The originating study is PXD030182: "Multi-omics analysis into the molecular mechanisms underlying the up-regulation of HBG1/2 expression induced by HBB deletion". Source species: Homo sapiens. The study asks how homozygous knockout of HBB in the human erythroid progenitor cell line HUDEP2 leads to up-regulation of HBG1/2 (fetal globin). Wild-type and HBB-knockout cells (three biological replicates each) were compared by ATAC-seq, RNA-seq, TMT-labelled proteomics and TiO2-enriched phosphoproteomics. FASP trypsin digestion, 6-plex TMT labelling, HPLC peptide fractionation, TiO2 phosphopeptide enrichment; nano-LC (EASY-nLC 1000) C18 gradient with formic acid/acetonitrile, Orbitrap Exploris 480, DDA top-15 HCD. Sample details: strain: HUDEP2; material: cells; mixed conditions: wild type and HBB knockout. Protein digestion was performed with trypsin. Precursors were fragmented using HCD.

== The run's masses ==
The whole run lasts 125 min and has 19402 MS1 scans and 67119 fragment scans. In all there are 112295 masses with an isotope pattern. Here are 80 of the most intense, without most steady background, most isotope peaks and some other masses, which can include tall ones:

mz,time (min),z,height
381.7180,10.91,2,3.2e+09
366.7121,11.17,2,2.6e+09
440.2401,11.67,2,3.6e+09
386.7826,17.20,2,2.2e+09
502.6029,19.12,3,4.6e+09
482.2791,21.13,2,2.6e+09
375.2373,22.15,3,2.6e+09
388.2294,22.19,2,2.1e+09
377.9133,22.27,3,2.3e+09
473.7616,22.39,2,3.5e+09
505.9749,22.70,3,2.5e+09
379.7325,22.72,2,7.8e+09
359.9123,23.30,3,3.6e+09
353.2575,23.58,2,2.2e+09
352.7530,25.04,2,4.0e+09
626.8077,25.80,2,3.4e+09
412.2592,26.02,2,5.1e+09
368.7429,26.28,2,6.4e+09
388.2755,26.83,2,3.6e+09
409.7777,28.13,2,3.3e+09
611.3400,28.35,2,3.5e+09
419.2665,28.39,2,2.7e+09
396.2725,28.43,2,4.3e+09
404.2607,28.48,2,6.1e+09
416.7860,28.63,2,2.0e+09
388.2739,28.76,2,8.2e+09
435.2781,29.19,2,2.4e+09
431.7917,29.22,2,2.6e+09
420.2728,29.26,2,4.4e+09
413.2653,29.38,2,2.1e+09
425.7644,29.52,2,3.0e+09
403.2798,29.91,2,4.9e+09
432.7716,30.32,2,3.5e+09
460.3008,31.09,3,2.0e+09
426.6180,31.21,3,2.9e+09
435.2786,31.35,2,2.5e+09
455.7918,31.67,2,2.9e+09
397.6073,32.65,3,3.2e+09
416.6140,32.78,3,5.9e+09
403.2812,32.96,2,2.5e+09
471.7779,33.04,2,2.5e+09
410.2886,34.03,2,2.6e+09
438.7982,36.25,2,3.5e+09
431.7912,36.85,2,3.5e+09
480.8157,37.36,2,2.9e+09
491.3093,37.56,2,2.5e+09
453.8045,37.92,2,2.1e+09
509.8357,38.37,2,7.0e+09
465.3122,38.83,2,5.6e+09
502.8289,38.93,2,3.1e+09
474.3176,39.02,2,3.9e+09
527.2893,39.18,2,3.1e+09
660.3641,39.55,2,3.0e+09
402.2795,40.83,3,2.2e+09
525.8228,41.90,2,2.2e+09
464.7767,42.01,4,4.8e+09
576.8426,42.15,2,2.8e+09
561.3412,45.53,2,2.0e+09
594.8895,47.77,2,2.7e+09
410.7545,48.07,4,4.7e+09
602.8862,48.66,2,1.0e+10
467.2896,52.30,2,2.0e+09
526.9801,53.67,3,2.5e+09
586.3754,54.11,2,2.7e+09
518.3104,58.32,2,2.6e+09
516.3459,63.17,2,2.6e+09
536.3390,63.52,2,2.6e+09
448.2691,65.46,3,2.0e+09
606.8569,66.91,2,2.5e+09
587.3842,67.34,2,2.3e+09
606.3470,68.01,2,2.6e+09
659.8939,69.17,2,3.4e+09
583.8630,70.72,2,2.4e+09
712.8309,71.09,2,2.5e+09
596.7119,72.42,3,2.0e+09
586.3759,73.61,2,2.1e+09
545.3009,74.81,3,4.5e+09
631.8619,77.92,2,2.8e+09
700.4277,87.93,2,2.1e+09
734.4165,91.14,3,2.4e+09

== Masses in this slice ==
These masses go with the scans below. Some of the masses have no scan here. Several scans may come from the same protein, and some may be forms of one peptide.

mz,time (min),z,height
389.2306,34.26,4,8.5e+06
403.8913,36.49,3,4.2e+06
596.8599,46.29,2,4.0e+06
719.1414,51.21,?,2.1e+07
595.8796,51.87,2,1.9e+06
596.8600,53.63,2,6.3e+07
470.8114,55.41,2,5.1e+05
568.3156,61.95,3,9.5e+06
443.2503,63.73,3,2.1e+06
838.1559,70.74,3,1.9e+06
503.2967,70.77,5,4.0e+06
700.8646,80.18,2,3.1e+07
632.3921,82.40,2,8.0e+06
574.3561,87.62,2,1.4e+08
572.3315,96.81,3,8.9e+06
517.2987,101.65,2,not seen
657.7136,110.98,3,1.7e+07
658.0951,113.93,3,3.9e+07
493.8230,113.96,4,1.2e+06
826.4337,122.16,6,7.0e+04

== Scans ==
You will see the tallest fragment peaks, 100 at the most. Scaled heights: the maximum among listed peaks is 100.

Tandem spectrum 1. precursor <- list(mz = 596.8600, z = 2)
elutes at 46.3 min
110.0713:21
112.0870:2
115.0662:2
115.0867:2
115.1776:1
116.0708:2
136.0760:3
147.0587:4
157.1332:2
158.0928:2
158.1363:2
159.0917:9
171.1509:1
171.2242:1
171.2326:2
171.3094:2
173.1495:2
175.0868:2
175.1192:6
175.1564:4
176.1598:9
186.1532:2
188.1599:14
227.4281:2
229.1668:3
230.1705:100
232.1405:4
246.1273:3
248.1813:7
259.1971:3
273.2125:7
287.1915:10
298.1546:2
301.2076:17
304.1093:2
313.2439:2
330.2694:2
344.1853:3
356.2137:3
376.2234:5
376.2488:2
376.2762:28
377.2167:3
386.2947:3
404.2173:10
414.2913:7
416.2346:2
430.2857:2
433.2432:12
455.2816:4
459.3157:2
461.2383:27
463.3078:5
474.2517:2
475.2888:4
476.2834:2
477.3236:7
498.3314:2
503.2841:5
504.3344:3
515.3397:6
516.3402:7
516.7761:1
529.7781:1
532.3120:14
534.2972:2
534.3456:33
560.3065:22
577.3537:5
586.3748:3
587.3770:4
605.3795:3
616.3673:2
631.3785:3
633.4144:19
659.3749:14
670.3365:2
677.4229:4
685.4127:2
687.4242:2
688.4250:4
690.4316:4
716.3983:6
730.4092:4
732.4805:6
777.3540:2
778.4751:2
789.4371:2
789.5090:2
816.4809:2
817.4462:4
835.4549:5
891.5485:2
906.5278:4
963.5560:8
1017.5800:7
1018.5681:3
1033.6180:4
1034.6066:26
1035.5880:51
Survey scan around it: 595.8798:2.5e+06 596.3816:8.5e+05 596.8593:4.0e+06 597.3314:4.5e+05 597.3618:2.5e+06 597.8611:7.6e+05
Possible sequences:
- [+229.1629]-GC[+71.0371]VVGTK[+229.1629] - 90%
Source protein: Large ribosomal subunit protein uL3 (RPL3, P39023)
Interpreted peaks: [(230.17, "cleaved tag"), (534.35, "y(3)"), (376.28, "y(1)"), (461.24, "b(2)"), (560.31, "b(3)"), (633.41, "y(4)"), (532.31, "a(3)"), (659.37, "b(4)"), (433.24, "a(2)"), (287.19, "b(1)"), (477.32, "y(2)"), (716.40, "b(5)"), (732.48, "y(5)"), (817.45, "b(6)"), (906.53, "y(6)"), (631.38, "a(4)"), (259.20, "a(1)"), (459.32, "y(2)-H2O")]

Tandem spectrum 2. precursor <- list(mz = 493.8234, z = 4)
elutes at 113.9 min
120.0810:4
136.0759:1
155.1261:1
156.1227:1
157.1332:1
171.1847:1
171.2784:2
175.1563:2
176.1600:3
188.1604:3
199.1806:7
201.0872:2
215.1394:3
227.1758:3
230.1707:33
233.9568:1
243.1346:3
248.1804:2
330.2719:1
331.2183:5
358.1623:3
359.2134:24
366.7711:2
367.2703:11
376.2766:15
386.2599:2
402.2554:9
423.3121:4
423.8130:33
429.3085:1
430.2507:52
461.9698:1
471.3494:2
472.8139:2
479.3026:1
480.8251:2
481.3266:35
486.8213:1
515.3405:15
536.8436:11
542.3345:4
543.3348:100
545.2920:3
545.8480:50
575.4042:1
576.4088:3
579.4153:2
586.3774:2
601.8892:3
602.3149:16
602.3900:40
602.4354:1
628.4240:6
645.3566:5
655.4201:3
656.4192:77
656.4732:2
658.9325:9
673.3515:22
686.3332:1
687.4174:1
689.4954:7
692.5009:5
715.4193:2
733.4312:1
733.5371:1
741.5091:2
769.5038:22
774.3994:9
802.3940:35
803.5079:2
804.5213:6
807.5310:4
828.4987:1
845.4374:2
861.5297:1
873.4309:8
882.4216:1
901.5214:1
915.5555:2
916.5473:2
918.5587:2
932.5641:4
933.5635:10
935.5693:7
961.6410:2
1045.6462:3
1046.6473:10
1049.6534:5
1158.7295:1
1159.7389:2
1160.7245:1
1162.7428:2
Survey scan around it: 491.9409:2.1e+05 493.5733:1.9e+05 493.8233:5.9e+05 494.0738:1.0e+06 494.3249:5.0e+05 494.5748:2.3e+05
Possible sequences:
- (tmt)-EALLLLEDIK(tmt)K(tmt) - 99%
Source protein: Mitochondrial ribonuclease P catalytic subunit (PRORP, O15091)
Interpreted peaks: [(543.33, "b(3)"), (656.42, "b(4)"), (430.25, "b(2)"), (545.85, "y(5)(2+)"), (602.39, "y(6)(2+)"), (481.33, "y(4)(2+)"), (423.81, "y(3)(2+)"), (230.17, "cleaved tag"), (359.21, "b(1)"), (769.50, "b(5)"), (515.34, "a(3)"), (376.28, "y(1)"), (536.84, "y(5)-H2O(2+)"), (367.27, "y(2)(2+)"), (658.93, "y(7)(2+)"), (402.26, "a(2)"), (199.18, "internal LL-CO"), (628.42, "a(4)"), (331.22, "a(1)"), (807.53, "y(10)(2+)"), (358.16, "internal LED"), (243.13, "internal LE"), (227.18, "internal LL"), (215.14, "internal LE-CO"), (741.51, "a(5)"), (715.42, "internal EDIK(tmt)"), (586.38, "internal DIK(tmt)"), (472.81, "y(4)-NH3(2+)"), (961.64, "y(4)"), (471.35, "internal IK(tmt)"), (733.54, "y(2)")]

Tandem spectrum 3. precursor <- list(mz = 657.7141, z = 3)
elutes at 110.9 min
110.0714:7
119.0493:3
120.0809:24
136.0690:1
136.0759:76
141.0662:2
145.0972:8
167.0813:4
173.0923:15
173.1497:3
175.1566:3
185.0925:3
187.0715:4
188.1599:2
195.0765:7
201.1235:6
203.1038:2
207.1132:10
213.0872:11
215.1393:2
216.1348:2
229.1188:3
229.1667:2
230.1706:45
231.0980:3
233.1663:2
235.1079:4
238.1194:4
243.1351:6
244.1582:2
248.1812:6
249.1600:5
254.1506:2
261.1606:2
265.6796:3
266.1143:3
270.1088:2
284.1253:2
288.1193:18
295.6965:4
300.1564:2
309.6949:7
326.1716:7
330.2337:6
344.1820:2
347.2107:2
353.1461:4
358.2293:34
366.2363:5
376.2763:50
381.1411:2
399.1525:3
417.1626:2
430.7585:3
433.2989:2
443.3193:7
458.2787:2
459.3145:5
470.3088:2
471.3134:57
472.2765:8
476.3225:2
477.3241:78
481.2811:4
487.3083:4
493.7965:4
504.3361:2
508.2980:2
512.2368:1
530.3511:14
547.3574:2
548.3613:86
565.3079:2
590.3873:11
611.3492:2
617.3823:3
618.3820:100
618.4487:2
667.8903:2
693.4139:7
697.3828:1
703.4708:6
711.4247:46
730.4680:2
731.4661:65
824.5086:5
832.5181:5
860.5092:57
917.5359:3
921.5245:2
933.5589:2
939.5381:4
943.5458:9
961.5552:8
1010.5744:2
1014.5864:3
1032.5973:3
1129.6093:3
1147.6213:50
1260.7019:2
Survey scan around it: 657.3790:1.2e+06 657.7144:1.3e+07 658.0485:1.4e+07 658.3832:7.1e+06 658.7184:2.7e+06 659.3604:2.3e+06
Possible sequences:
- (tmt)-QLFLETADLYATK(tmt) - 99%
Source protein: Golgi pH regulator A (GPR89A, B7ZAQ6)
Interpreted peaks: [(618.38, "b(3)"), (548.36, "y(3)"), (477.32, "y(2)"), (136.08, "imm(Y)"), (731.47, "b(4)"), (471.31, "b(2)"), (860.51, "b(5)"), (376.28, "y(1)"), (1147.62, "b(8)"), (711.42, "y(4)"), (230.17, "cleaved tag"), (358.23, "b(1)"), (120.08, "imm(F)"), (288.12, "internal TAD"), (173.09, "internal TA"), (530.35, "y(3)-H2O"), (213.09, "internal ET-H2O"), (590.39, "a(3)"), (207.11, "internal YA-CO"), (943.55, "b(6)-H2O"), (961.56, "b(6)"), (145.10, "internal TA-CO"), (693.41, "y(4)-H2O"), (326.17, "internal LET-H2O"), (443.32, "a(2)"), (201.12, "internal DL-CO"), (703.47, "a(4)"), (243.14, "internal LE"), (330.23, "a(1)"), (832.52, "a(5)"), (459.31, "y(2)-H2O"), (824.51, "y(5)"), (187.07, "internal AD"), (235.11, "internal YA"), (939.54, "y(6)"), (229.12, "internal DL"), (231.10, "internal ET"), (1032.60, "b(7)"), (1129.61, "b(8)-H2O"), (1014.59, "b(7)-H2O"), (265.68, "y(3)-H2O(2+)"), (270.11, "internal TAD-H2O"), (1260.70, "b(9)"), (233.17, "internal LF-CO"), (417.16, "internal ETAD"), (300.16, "internal ADL"), (215.14, "internal LE-CO"), (344.18, "internal LET"), (347.21, "y(4)-H2O(2+)"), (203.10, "internal ET-CO"), (933.56, "a(6)"), (921.52, "y(6)-H2O"), (1010.57, "y(7)"), (261.16, "internal LF")]

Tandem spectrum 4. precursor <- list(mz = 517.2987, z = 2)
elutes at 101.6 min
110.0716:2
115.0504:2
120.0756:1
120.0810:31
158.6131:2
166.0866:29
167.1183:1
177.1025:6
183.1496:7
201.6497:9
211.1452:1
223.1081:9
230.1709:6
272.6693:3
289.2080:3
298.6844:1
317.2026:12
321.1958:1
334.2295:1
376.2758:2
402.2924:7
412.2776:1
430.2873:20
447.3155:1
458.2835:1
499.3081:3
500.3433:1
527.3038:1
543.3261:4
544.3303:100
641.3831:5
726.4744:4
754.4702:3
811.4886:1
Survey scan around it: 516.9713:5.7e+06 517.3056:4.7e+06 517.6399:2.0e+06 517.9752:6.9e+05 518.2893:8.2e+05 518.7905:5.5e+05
Possible sequences:
- (tmt)-SINPLGGF - 99%
Source protein: Large ribosomal subunit protein uL3 (RPL3, P39023)
Interpreted peaks: [(544.33, "b(3)"), (120.08, "imm(F)"), (166.09, "y(1)"), (430.29, "b(2)"), (317.20, "b(1)"), (223.11, "y(2)"), (183.15, "internal PL-CO"), (402.29, "a(2)"), (230.17, "cleaved tag"), (641.38, "b(4)"), (726.47, "a(5)"), (754.47, "b(5)"), (289.21, "a(1)"), (115.05, "internal GG"), (412.28, "b(2)-H2O"), (811.49, "b(6)"), (211.15, "internal PL"), (527.30, "b(3)-NH3")]

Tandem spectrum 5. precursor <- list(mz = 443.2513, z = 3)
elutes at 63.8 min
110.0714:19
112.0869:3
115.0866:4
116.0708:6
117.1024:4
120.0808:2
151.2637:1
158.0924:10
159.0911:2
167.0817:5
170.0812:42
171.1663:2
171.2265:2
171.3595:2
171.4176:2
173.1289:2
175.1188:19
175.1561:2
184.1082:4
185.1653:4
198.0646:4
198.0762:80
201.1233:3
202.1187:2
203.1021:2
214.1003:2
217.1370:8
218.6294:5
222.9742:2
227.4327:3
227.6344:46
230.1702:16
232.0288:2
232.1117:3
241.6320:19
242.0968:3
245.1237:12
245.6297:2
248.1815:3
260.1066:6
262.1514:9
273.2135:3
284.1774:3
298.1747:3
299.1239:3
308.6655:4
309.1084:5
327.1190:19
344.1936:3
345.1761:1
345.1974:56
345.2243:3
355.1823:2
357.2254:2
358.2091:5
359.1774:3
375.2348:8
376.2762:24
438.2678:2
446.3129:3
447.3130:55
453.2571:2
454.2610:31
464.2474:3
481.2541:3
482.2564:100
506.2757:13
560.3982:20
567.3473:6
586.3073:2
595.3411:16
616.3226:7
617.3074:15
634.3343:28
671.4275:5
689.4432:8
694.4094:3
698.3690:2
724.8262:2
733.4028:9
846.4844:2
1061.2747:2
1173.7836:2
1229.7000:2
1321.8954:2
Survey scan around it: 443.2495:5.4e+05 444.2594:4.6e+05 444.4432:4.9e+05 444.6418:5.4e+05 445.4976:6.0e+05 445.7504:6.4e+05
Possible sequences:
- (tmt)-DHLVQMLSR - 99%
Source protein: NLR family member X1 (NLRX1, Q86UT6)
Interpreted peaks: [(482.26, "b(2)"), (345.20, "b(1)"), (454.26, "a(2)"), (634.33, "y(5)"), (110.07, "imm(H)"), (241.63, "b(2)(2+)"), (175.12, "y(1)"), (595.34, "b(3)"), (230.17, "cleaved tag"), (617.31, "y(5)-NH3"), (506.28, "y(4)"), (245.12, "y(2)-NH3"), (158.09, "y(1)-NH3"), (733.40, "y(6)"), (262.15, "y(2)"), (375.23, "y(3)"), (616.32, "y(5)-H2O"), (260.11, "internal QM"), (567.35, "a(3)"), (358.21, "y(3)-NH3"), (308.67, "y(5)-H2O(2+)"), (232.11, "internal QM-CO"), (298.17, "b(3)(2+)"), (464.25, "b(2)-H2O"), (359.18, "internal VQM"), (112.09, "imm(R-NH3)"), (694.41, "b(4)"), (201.12, "internal LS"), (846.48, "y(7)"), (173.13, "internal LS-CO"), (357.23, "y(3)-H2O")]

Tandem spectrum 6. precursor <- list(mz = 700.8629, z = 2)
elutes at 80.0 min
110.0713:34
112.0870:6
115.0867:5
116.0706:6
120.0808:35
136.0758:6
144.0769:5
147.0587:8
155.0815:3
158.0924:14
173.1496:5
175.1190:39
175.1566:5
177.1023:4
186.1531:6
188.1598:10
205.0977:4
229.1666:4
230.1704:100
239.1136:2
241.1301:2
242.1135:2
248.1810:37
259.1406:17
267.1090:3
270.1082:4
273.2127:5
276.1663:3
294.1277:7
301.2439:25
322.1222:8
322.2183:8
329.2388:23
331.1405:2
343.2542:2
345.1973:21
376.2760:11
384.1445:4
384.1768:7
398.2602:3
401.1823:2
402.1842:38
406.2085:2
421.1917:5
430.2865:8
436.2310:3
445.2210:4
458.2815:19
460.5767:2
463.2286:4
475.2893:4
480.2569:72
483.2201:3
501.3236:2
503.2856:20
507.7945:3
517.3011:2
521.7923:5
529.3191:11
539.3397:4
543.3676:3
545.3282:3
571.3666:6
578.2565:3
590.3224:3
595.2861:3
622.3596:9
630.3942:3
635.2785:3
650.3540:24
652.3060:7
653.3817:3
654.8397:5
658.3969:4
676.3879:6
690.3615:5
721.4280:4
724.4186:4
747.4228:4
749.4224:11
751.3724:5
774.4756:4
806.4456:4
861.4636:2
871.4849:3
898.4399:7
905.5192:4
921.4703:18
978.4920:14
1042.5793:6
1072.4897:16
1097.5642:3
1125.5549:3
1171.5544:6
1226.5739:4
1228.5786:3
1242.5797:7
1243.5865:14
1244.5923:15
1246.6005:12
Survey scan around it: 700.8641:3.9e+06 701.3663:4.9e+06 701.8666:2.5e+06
Possible sequences:
- [+229.1629]-VC[+71.0371]FVGDGFTR - 90%
Source protein: Ribosome biogenesis protein NSA2 homolog (NSA2, O95478)
Interpreted peaks: [(230.17, "cleaved tag"), (480.26, "y(4)"), (175.12, "y(1)"), (120.08, "imm(F)"), (301.24, "a(1)"), (650.35, "b(3)"), (329.24, "b(1)"), (503.29, "b(2)"), (921.47, "b(6)"), (259.14, "y(2)-NH3"), (1072.49, "y(9)"), (978.49, "b(7)"), (158.09, "y(1)-NH3"), (749.42, "b(4)"), (622.36, "a(3)"), (652.31, "y(6)"), (898.44, "y(8)"), (112.09, "imm(R-NH3)"), (751.37, "y(7)"), (421.19, "internal C[+71.0371]FV"), (806.45, "b(5)"), (475.29, "a(2)"), (721.43, "a(4)"), (463.23, "y(4)-NH3"), (635.28, "y(6)-NH3"), (1097.56, "a(8)"), (276.17, "y(2)"), (595.29, "y(5)"), (1125.55, "b(8)"), (578.26, "y(5)-NH3"), (406.21, "y(3)-NH3")]

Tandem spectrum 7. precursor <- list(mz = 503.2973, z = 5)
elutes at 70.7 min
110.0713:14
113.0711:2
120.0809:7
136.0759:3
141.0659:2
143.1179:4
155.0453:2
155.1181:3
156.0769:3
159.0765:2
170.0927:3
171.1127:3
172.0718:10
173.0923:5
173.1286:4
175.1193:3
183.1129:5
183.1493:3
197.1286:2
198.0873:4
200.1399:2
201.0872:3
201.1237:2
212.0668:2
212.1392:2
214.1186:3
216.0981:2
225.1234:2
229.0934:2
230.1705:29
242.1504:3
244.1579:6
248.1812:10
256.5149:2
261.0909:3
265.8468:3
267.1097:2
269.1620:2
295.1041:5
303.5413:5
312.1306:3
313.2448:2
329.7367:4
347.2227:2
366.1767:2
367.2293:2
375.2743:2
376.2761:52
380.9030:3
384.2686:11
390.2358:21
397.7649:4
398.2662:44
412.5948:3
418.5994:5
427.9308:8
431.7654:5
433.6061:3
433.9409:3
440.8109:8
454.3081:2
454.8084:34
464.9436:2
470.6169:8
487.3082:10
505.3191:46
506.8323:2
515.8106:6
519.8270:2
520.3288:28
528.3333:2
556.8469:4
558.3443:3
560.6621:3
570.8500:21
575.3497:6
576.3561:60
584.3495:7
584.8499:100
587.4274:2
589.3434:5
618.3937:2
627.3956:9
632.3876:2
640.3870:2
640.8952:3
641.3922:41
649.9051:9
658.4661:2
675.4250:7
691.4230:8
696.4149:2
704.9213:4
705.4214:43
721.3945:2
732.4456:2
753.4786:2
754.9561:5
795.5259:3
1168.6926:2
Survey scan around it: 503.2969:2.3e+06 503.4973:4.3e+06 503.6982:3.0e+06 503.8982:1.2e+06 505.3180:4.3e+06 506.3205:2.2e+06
Possible sequences:
- (tmt)-K(tmt)AHLMEIQVNGGTVAEK(tmt) - 99%
Source protein: Large ribosomal subunit protein uL3 (RPL3, P39023)
Interpreted peaks: [(584.85, "b(6)(2+)"), (576.36, "y(3)"), (376.28, "y(1)"), (505.32, "y(2)"), (398.27, "b(3)(2+)"), (705.42, "b(8)(2+)"), (641.39, "b(7)(2+)"), (454.81, "b(4)(2+)"), (230.17, "cleaved tag"), (520.33, "b(5)(2+)"), (390.24, "b(6)(3+)"), (110.07, "imm(H)"), (487.31, "y(2)-H2O"), (172.07, "internal NG"), (427.93, "b(7)(3+)"), (470.62, "b(8)(3+)"), (675.43, "y(4)"), (244.16, "y(2)-H2O(2+)"), (303.54, "b(4)(3+)"), (754.96, "b(9)(2+)"), (173.09, "internal AE-CO"), (183.11, "internal TV-H2O"), (198.09, "internal GGT-H2O"), (173.13, "internal TV-CO"), (329.74, "b(2)(2+)"), (143.12, "internal VA-CO"), (242.15, "internal IQ"), (201.09, "internal AE"), (214.12, "internal VN"), (171.11, "internal VA"), (558.34, "y(3)-H2O"), (265.85, "b(3)(3+)"), (560.66, "b(11)(3+)"), (261.09, "internal ME"), (795.53, "b(3)"), (216.10, "internal GGT"), (159.08, "internal GT"), (696.41, "b(8)-H2O(2+)"), (587.43, "b(1)"), (632.39, "b(7)-H2O(2+)"), (229.09, "internal NGG"), (1168.69, "b(6)"), (141.07, "internal GT-H2O"), (347.22, "b(5)(3+)"), (201.12, "internal TV"), (658.47, "b(2)")]

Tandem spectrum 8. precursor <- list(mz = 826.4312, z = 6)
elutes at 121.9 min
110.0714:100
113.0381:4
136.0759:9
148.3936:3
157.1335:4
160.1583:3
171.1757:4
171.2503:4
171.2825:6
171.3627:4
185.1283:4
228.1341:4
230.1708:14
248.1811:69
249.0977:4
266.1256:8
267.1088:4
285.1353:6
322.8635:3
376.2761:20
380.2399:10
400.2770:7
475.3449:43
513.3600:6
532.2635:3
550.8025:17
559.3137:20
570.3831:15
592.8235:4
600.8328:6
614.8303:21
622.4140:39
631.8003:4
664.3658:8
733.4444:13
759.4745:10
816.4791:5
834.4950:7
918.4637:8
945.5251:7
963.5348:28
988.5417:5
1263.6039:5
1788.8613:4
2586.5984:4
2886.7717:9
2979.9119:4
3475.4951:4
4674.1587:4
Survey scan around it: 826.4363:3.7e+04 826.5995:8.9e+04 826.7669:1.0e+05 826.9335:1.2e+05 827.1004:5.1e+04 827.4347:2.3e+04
Possible sequences: not identified

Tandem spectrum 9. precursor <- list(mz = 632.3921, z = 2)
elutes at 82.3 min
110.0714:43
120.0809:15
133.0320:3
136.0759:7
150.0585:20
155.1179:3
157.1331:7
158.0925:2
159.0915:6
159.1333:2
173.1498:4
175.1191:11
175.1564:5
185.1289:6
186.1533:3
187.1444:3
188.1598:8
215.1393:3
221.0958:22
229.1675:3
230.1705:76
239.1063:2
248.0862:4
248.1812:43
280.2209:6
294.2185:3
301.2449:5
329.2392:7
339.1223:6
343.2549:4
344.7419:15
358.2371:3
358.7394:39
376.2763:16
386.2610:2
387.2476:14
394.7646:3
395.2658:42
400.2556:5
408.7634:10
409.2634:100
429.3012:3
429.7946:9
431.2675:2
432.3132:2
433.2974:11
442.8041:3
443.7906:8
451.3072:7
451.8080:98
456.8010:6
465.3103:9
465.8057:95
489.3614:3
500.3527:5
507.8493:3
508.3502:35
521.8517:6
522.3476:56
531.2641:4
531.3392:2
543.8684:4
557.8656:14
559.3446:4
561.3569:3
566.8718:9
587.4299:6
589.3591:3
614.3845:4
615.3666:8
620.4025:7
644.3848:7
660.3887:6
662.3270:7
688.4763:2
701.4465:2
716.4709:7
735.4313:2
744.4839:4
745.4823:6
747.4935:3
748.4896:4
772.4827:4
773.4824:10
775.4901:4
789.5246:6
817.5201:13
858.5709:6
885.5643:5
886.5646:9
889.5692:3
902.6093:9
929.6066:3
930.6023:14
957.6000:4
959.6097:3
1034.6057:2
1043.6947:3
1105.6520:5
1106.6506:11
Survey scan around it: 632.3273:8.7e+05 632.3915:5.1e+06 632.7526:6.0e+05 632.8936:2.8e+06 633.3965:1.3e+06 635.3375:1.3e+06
Possible sequences:
- (tmt)-VLSN(deam)MIK(tmt) - 55%
Source protein: Ribosome biogenesis protein NSA2 homolog (NSA2, O95478), if the peptide is right
Interpreted peaks: [(230.17, "cleaved tag"), (376.28, "y(1)"), (620.40, "y(3)"), (644.38, "b(4)"), (329.24, "b(1)"), (301.24, "a(1)"), (489.36, "y(2)"), (735.43, "y(4)")]

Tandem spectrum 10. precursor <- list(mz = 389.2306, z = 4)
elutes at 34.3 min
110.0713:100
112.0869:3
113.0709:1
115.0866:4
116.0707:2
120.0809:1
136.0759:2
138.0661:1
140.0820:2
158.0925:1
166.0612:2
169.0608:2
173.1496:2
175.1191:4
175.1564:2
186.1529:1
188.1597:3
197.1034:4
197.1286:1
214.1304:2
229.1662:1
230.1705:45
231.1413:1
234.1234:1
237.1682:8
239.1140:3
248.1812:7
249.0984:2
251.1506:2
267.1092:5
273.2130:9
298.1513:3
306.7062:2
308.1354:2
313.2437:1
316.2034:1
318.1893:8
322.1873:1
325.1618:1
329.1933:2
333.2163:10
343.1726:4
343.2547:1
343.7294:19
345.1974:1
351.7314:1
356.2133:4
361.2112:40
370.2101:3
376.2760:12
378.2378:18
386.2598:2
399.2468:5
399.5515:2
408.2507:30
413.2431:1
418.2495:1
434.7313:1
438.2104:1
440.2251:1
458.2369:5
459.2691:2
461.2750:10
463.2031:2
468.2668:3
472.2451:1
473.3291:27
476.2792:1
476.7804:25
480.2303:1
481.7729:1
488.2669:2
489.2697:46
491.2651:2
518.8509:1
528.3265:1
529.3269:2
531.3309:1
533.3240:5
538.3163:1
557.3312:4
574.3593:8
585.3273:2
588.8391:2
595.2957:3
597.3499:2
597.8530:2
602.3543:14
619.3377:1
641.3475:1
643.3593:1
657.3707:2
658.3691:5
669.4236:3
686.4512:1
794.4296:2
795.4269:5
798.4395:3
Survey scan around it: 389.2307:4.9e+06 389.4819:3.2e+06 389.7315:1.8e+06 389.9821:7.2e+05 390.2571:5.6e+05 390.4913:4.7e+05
Possible sequences:
- (tmt)-MQLHEGRPK(tmt) - 99%
Source protein: Chromodomain-helicase-DNA-binding protein 9 (CHD9, Q3L8U1)
Interpreted peaks: [(110.07, "imm(H)"), (489.27, "b(2)"), (230.17, "cleaved tag"), (361.21, "b(1)"), (408.25, "y(5)(2+)"), (473.33, "y(2)"), (476.78, "y(6)(2+)"), (343.73, "y(4)(2+)"), (602.35, "b(3)"), (376.28, "y(1)"), (333.22, "a(1)"), (461.28, "a(2)"), (574.36, "a(3)"), (318.19, "y(6)(3+)"), (237.17, "y(2)(2+)"), (399.25, "y(5)-H2O(2+)"), (533.32, "y(7)(2+)"), (267.11, "internal HE"), (343.17, "internal EGR"), (112.09, "imm(R-NH3)"), (468.27, "y(6)-NH3(2+)"), (239.11, "internal HE-CO"), (370.21, "b(4)(2+)"), (669.42, "y(4)-NH3"), (585.33, "b(3)-NH3"), (588.84, "y(8)-NH3(2+)"), (214.13, "internal GR"), (306.71, "y(3)-NH3(2+)"), (249.10, "internal HE-H2O"), (597.85, "y(8)(2+)+i"), (251.15, "internal LH"), (597.35, "y(8)(2+)"), (480.23, "internal HEGR"), (440.23, "internal EGRP"), (434.73, "b(5)(2+)"), (325.16, "internal EGR-H2O"), (472.25, "b(2)-NH3"), (686.45, "y(4)")]

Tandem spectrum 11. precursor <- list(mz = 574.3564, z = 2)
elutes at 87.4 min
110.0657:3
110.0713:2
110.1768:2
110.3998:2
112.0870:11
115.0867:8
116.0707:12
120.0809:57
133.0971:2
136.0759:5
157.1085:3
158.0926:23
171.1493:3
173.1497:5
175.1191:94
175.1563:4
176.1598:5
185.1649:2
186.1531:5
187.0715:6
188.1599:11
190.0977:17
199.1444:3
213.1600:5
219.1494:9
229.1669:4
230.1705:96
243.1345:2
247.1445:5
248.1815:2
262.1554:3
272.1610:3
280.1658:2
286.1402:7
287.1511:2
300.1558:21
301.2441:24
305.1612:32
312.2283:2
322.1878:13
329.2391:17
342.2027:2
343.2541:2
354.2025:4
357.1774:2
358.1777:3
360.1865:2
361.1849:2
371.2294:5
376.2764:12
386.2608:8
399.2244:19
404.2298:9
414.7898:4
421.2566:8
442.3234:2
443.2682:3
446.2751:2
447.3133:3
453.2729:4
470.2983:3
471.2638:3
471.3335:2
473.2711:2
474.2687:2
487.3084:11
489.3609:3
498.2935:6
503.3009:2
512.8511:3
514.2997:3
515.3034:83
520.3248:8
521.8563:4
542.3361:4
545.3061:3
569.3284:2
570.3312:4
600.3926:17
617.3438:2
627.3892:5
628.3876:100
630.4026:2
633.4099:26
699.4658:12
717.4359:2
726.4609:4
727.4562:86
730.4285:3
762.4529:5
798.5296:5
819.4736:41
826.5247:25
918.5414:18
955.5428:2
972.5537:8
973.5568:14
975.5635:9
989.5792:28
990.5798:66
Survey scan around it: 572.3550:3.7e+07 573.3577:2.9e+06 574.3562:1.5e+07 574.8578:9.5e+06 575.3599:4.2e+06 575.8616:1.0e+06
Possible sequences:
- (tmt)-VGEIVVFR - 99%
Source protein: Signal peptidase complex catalytic subunit SEC11A (SEC11A, P67812)
Interpreted peaks: [(628.39, "b(4)"), (230.17, "cleaved tag"), (175.12, "y(1)"), (727.46, "b(5)"), (515.30, "b(3)"), (120.08, "imm(F)"), (819.47, "y(7)"), (305.16, "y(2)-NH3"), (633.41, "y(5)"), (826.52, "b(6)"), (301.24, "a(1)"), (158.09, "y(1)-NH3"), (300.16, "internal GEI"), (399.22, "internal GEIV"), (329.24, "b(1)"), (600.39, "a(4)"), (322.19, "y(2)"), (699.47, "a(5)"), (112.09, "imm(R-NH3)"), (487.31, "a(3)"), (219.15, "internal VF-CO"), (404.23, "y(3)-NH3"), (386.26, "b(2)"), (520.32, "y(4)"), (421.26, "y(3)"), (187.07, "internal GE"), (247.14, "internal VF"), (798.53, "a(6)"), (762.45, "y(6)"), (213.16, "internal IV"), (157.11, "y(1)-H2O"), (199.14, "internal VV"), (171.15, "internal VV-CO"), (185.16, "internal IV-CO"), (243.13, "internal EI"), (503.30, "y(4)-NH3"), (312.23, "internal IVV"), (342.20, "internal EIV")]

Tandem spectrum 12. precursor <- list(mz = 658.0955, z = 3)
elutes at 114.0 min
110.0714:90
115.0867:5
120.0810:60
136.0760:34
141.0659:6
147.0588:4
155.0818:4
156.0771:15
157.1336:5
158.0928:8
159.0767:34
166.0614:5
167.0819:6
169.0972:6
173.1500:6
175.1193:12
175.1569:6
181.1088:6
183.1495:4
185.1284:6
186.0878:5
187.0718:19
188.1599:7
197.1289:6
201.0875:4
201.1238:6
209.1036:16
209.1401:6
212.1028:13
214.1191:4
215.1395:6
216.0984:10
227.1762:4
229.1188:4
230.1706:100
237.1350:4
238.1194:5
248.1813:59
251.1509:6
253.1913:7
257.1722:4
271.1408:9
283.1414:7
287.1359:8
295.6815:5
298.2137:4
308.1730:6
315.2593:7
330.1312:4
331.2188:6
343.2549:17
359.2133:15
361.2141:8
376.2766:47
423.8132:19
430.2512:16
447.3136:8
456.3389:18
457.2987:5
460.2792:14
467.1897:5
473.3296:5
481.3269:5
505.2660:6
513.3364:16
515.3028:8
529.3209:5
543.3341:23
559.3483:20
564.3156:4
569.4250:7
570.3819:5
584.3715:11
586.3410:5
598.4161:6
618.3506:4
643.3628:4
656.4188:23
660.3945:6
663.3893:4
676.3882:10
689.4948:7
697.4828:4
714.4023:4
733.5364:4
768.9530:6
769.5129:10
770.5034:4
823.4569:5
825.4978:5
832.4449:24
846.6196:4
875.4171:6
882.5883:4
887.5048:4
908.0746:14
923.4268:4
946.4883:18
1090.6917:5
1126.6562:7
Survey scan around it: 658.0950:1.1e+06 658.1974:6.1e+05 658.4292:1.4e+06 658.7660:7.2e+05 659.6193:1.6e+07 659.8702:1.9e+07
Same neutral mass as scan 2, in a different charge state and at about the same time. Shared peaks include scan 2's b(1), b(2), b(3), b(4), y(1), y(2), y(3)(2+) and y(4)(2+).
Possible sequences:
- (tmt)-EALLLLEDIK(tmt)K(tmt) - 99%
Source protein: Mitochondrial ribonuclease P catalytic subunit (PRORP, O15091)
Interpreted peaks: [(230.17, "cleaved tag"), (376.28, "y(1)"), (656.42, "b(4)"), (543.33, "b(3)"), (423.81, "y(3)(2+)"), (430.25, "b(2)"), (359.21, "b(1)"), (1126.66, "b(8)"), (331.22, "a(1)"), (481.33, "y(4)(2+)"), (1090.69, "y(5)"), (846.62, "y(3)"), (882.59, "b(6)"), (733.54, "y(2)")]
Likely also present: (tmt)-EVAFFNNFLTDAK(tmt) (3+), giving y(2) 447.31, b(3) 529.32, y(4) 663.39, b(4) 676.39, b(5) 823.46

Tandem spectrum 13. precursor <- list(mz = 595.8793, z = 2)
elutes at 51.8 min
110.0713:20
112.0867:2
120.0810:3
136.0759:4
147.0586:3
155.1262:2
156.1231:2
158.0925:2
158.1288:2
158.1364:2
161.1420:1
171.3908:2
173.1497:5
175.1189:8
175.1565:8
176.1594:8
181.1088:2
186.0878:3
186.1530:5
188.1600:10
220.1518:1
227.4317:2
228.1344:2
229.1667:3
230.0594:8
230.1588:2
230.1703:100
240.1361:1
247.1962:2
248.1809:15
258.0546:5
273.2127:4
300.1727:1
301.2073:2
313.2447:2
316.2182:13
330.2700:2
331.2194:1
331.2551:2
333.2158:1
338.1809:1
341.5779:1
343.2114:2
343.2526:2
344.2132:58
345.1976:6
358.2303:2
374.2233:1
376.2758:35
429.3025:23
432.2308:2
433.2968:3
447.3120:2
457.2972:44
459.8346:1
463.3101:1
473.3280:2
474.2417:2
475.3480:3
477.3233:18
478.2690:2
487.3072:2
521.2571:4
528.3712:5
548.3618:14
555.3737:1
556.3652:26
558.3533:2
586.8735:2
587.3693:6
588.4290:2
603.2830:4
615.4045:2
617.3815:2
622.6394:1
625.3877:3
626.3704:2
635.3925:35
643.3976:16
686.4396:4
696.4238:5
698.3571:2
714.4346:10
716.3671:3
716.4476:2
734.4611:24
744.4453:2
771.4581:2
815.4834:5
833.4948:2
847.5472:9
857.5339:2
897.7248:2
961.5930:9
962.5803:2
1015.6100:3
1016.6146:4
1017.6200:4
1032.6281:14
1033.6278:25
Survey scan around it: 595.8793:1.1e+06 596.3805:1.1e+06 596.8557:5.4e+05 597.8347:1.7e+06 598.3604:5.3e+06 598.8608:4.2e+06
Possible sequences:
- (tmt)-NIVSATK(tmt) - 99%
Source protein: GAS2-like protein 3 (GAS2L3, Q86XJ1)
Interpreted peaks: [(230.17, "cleaved tag"), (344.21, "b(1)"), (457.30, "b(2)"), (376.28, "y(1)"), (635.39, "y(4)"), (556.37, "b(3)"), (734.46, "y(5)"), (429.30, "a(2)"), (477.32, "y(2)"), (643.40, "b(4)"), (548.36, "y(3)"), (316.22, "a(1)"), (714.43, "b(5)"), (847.55, "y(6)"), (587.37, "prec-NH3(2+)"), (815.48, "b(6)"), (528.37, "a(3)"), (696.42, "b(5)-H2O"), (686.44, "a(5)"), (625.39, "b(4)-H2O"), (716.45, "y(5)-H2O"), (586.87, "prec-H2O(2+)"), (617.38, "y(4)-H2O"), (615.40, "a(4)"), (626.37, "b(4)-NH3")]

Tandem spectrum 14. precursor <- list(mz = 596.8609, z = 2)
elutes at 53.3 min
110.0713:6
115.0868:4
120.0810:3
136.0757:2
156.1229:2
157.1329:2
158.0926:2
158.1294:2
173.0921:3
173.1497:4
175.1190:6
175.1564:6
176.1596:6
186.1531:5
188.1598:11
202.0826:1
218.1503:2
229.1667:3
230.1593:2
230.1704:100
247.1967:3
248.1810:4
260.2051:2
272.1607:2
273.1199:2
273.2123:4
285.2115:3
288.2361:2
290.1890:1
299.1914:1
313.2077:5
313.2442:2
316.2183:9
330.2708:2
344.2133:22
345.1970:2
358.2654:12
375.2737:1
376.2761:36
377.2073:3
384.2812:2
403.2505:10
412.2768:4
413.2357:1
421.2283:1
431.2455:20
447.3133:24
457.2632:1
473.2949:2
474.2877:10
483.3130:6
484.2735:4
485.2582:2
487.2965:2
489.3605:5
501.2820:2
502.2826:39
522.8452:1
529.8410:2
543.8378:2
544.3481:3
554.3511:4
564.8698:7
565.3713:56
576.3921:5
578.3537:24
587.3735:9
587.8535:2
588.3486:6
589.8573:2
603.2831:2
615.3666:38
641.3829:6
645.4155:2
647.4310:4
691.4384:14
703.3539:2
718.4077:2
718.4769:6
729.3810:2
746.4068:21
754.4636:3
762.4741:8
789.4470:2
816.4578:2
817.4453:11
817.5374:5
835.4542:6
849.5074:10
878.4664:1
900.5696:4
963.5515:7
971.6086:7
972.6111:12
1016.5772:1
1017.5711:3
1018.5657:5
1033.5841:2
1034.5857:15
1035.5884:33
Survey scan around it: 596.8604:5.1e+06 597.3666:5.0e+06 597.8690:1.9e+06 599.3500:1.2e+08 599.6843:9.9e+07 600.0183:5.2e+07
Possible sequences:
- (tmt)-NSALMAK(tmt) - 99%
Source protein: Pleiotropic regulator 1 (PLRG1, O43660)
Interpreted peaks: [(230.17, "cleaved tag"), (502.28, "b(3)"), (615.37, "b(4)"), (376.28, "y(1)"), (447.31, "y(2)"), (578.35, "y(3)"), (344.21, "b(1)"), (746.41, "b(5)"), (431.25, "b(2)"), (691.44, "y(4)"), (358.27, "y(1)-H2O"), (817.45, "b(6)"), (474.29, "a(3)"), (403.25, "a(2)"), (849.51, "y(6)"), (587.37, "a(4)"), (316.22, "a(1)"), (762.47, "y(5)"), (588.35, "prec-NH3(2+)"), (484.27, "b(3)-H2O"), (587.85, "prec-H2O(2+)"), (485.26, "b(3)-NH3"), (272.16, "internal SAL"), (789.45, "a(6)"), (729.38, "b(5)-NH3"), (718.41, "a(5)"), (413.24, "b(2)-H2O")]

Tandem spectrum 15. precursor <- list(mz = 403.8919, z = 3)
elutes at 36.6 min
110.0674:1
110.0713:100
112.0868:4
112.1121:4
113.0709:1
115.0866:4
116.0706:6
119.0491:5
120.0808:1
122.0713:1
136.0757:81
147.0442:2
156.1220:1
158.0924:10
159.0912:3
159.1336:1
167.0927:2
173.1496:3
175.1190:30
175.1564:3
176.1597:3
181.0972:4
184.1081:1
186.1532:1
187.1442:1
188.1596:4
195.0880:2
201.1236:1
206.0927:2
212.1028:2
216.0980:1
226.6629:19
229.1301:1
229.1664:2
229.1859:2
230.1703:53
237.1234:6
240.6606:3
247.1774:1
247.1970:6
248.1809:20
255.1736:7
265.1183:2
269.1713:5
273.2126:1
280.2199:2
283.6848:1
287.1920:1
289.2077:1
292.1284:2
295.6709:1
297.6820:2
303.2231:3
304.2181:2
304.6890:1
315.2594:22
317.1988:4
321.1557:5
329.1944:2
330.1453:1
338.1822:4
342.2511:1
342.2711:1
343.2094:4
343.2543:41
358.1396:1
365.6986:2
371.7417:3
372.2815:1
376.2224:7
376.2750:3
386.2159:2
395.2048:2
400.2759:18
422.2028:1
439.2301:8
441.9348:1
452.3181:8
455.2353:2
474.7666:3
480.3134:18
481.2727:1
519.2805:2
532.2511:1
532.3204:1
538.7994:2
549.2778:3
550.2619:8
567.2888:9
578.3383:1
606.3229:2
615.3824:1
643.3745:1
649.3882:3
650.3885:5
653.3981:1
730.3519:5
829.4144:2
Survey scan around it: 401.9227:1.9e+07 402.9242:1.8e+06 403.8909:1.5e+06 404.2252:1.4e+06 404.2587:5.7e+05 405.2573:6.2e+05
Possible sequences:
- (tmt)-LHYQTYR - 99%
Source protein: Origin recognition complex subunit 1 (ORC1, Q13415)
Interpreted peaks: [(110.07, "imm(H)"), (136.08, "imm(Y)"), (230.17, "cleaved tag"), (343.25, "b(1)"), (175.12, "y(1)"), (315.26, "a(1)"), (480.31, "b(2)"), (158.09, "y(1)-NH3"), (567.29, "y(4)"), (439.23, "y(3)"), (550.26, "y(4)-NH3"), (452.32, "a(2)"), (237.12, "internal TY-CO"), (321.16, "y(2)-NH3"), (730.35, "y(5)"), (338.18, "y(2)"), (112.09, "imm(R-NH3)"), (240.66, "b(2)(2+)"), (549.28, "y(4)-H2O"), (292.13, "internal YQ"), (265.12, "internal TY"), (422.20, "y(3)-NH3"), (643.37, "b(3)"), (615.38, "a(3)")]

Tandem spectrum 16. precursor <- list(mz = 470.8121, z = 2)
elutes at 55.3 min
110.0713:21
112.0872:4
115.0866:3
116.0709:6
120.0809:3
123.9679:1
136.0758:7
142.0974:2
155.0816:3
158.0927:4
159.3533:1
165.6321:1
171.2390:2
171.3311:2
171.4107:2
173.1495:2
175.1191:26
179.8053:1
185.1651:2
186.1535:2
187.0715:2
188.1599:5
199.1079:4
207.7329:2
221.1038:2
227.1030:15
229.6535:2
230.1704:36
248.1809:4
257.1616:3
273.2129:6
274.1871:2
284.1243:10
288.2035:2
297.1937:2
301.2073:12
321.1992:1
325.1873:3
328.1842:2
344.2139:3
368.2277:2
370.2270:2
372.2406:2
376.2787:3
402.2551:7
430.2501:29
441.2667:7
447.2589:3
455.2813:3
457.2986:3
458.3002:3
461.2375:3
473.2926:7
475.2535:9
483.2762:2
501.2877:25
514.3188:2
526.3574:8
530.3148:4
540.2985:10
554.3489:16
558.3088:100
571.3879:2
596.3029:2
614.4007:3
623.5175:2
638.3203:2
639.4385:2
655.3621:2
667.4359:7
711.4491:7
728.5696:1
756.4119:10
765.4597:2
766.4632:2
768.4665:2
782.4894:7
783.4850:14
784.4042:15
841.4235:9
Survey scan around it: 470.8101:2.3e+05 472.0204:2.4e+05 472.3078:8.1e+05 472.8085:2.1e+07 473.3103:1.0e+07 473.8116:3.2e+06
Possible sequences: no peptide assigned

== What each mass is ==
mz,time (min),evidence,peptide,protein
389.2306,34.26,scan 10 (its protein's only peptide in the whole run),(tmt)-MQLHEGRPK(tmt),CHD9 (rests on one peptide)
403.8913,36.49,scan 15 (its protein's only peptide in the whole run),(tmt)-LHYQTYR,ORC1 (rests on one peptide)
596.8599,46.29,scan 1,[+229.1629]-GC[+71.0371]VVGTK[+229.1629],RPL3
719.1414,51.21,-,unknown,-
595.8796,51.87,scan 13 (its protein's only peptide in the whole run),(tmt)-NIVSATK(tmt),GAS2L3 (rests on one peptide)
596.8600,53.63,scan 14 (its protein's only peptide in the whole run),(tmt)-NSALMAK(tmt),PLRG1 (rests on one peptide)
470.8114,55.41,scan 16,unknown,-
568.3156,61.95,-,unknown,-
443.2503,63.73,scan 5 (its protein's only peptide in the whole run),(tmt)-DHLVQMLSR,NLRX1 (rests on one peptide)
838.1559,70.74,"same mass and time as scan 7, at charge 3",(tmt)-K(tmt)AHLMEIQVNGGTVAEK(tmt),RPL3
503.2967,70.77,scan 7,(tmt)-K(tmt)AHLMEIQVNGGTVAEK(tmt),RPL3
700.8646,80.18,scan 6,[+229.1629]-VC[+71.0371]FVGDGFTR,NSA2
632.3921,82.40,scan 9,(tmt)-VLSN(deam)MIK(tmt) (uncertain),"NSA2, if the peptide is right"
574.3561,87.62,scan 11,(tmt)-VGEIVVFR,SEC11A
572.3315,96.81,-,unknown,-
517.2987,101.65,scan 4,(tmt)-SINPLGGF,RPL3
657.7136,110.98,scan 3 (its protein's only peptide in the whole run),(tmt)-QLFLETADLYATK(tmt),GPR89A (rests on one peptide)
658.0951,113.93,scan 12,(tmt)-EALLLLEDIK(tmt)K(tmt),PRORP
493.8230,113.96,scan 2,(tmt)-EALLLLEDIK(tmt)K(tmt),PRORP
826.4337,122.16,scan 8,unknown,-

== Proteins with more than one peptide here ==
- Scans 1, 4 and 7: 3 peptides of Large ribosomal subunit protein uL3 (RPL3, P39023). These scans cover residues 177-193, 313-320 and 335-341 of its 403 residues.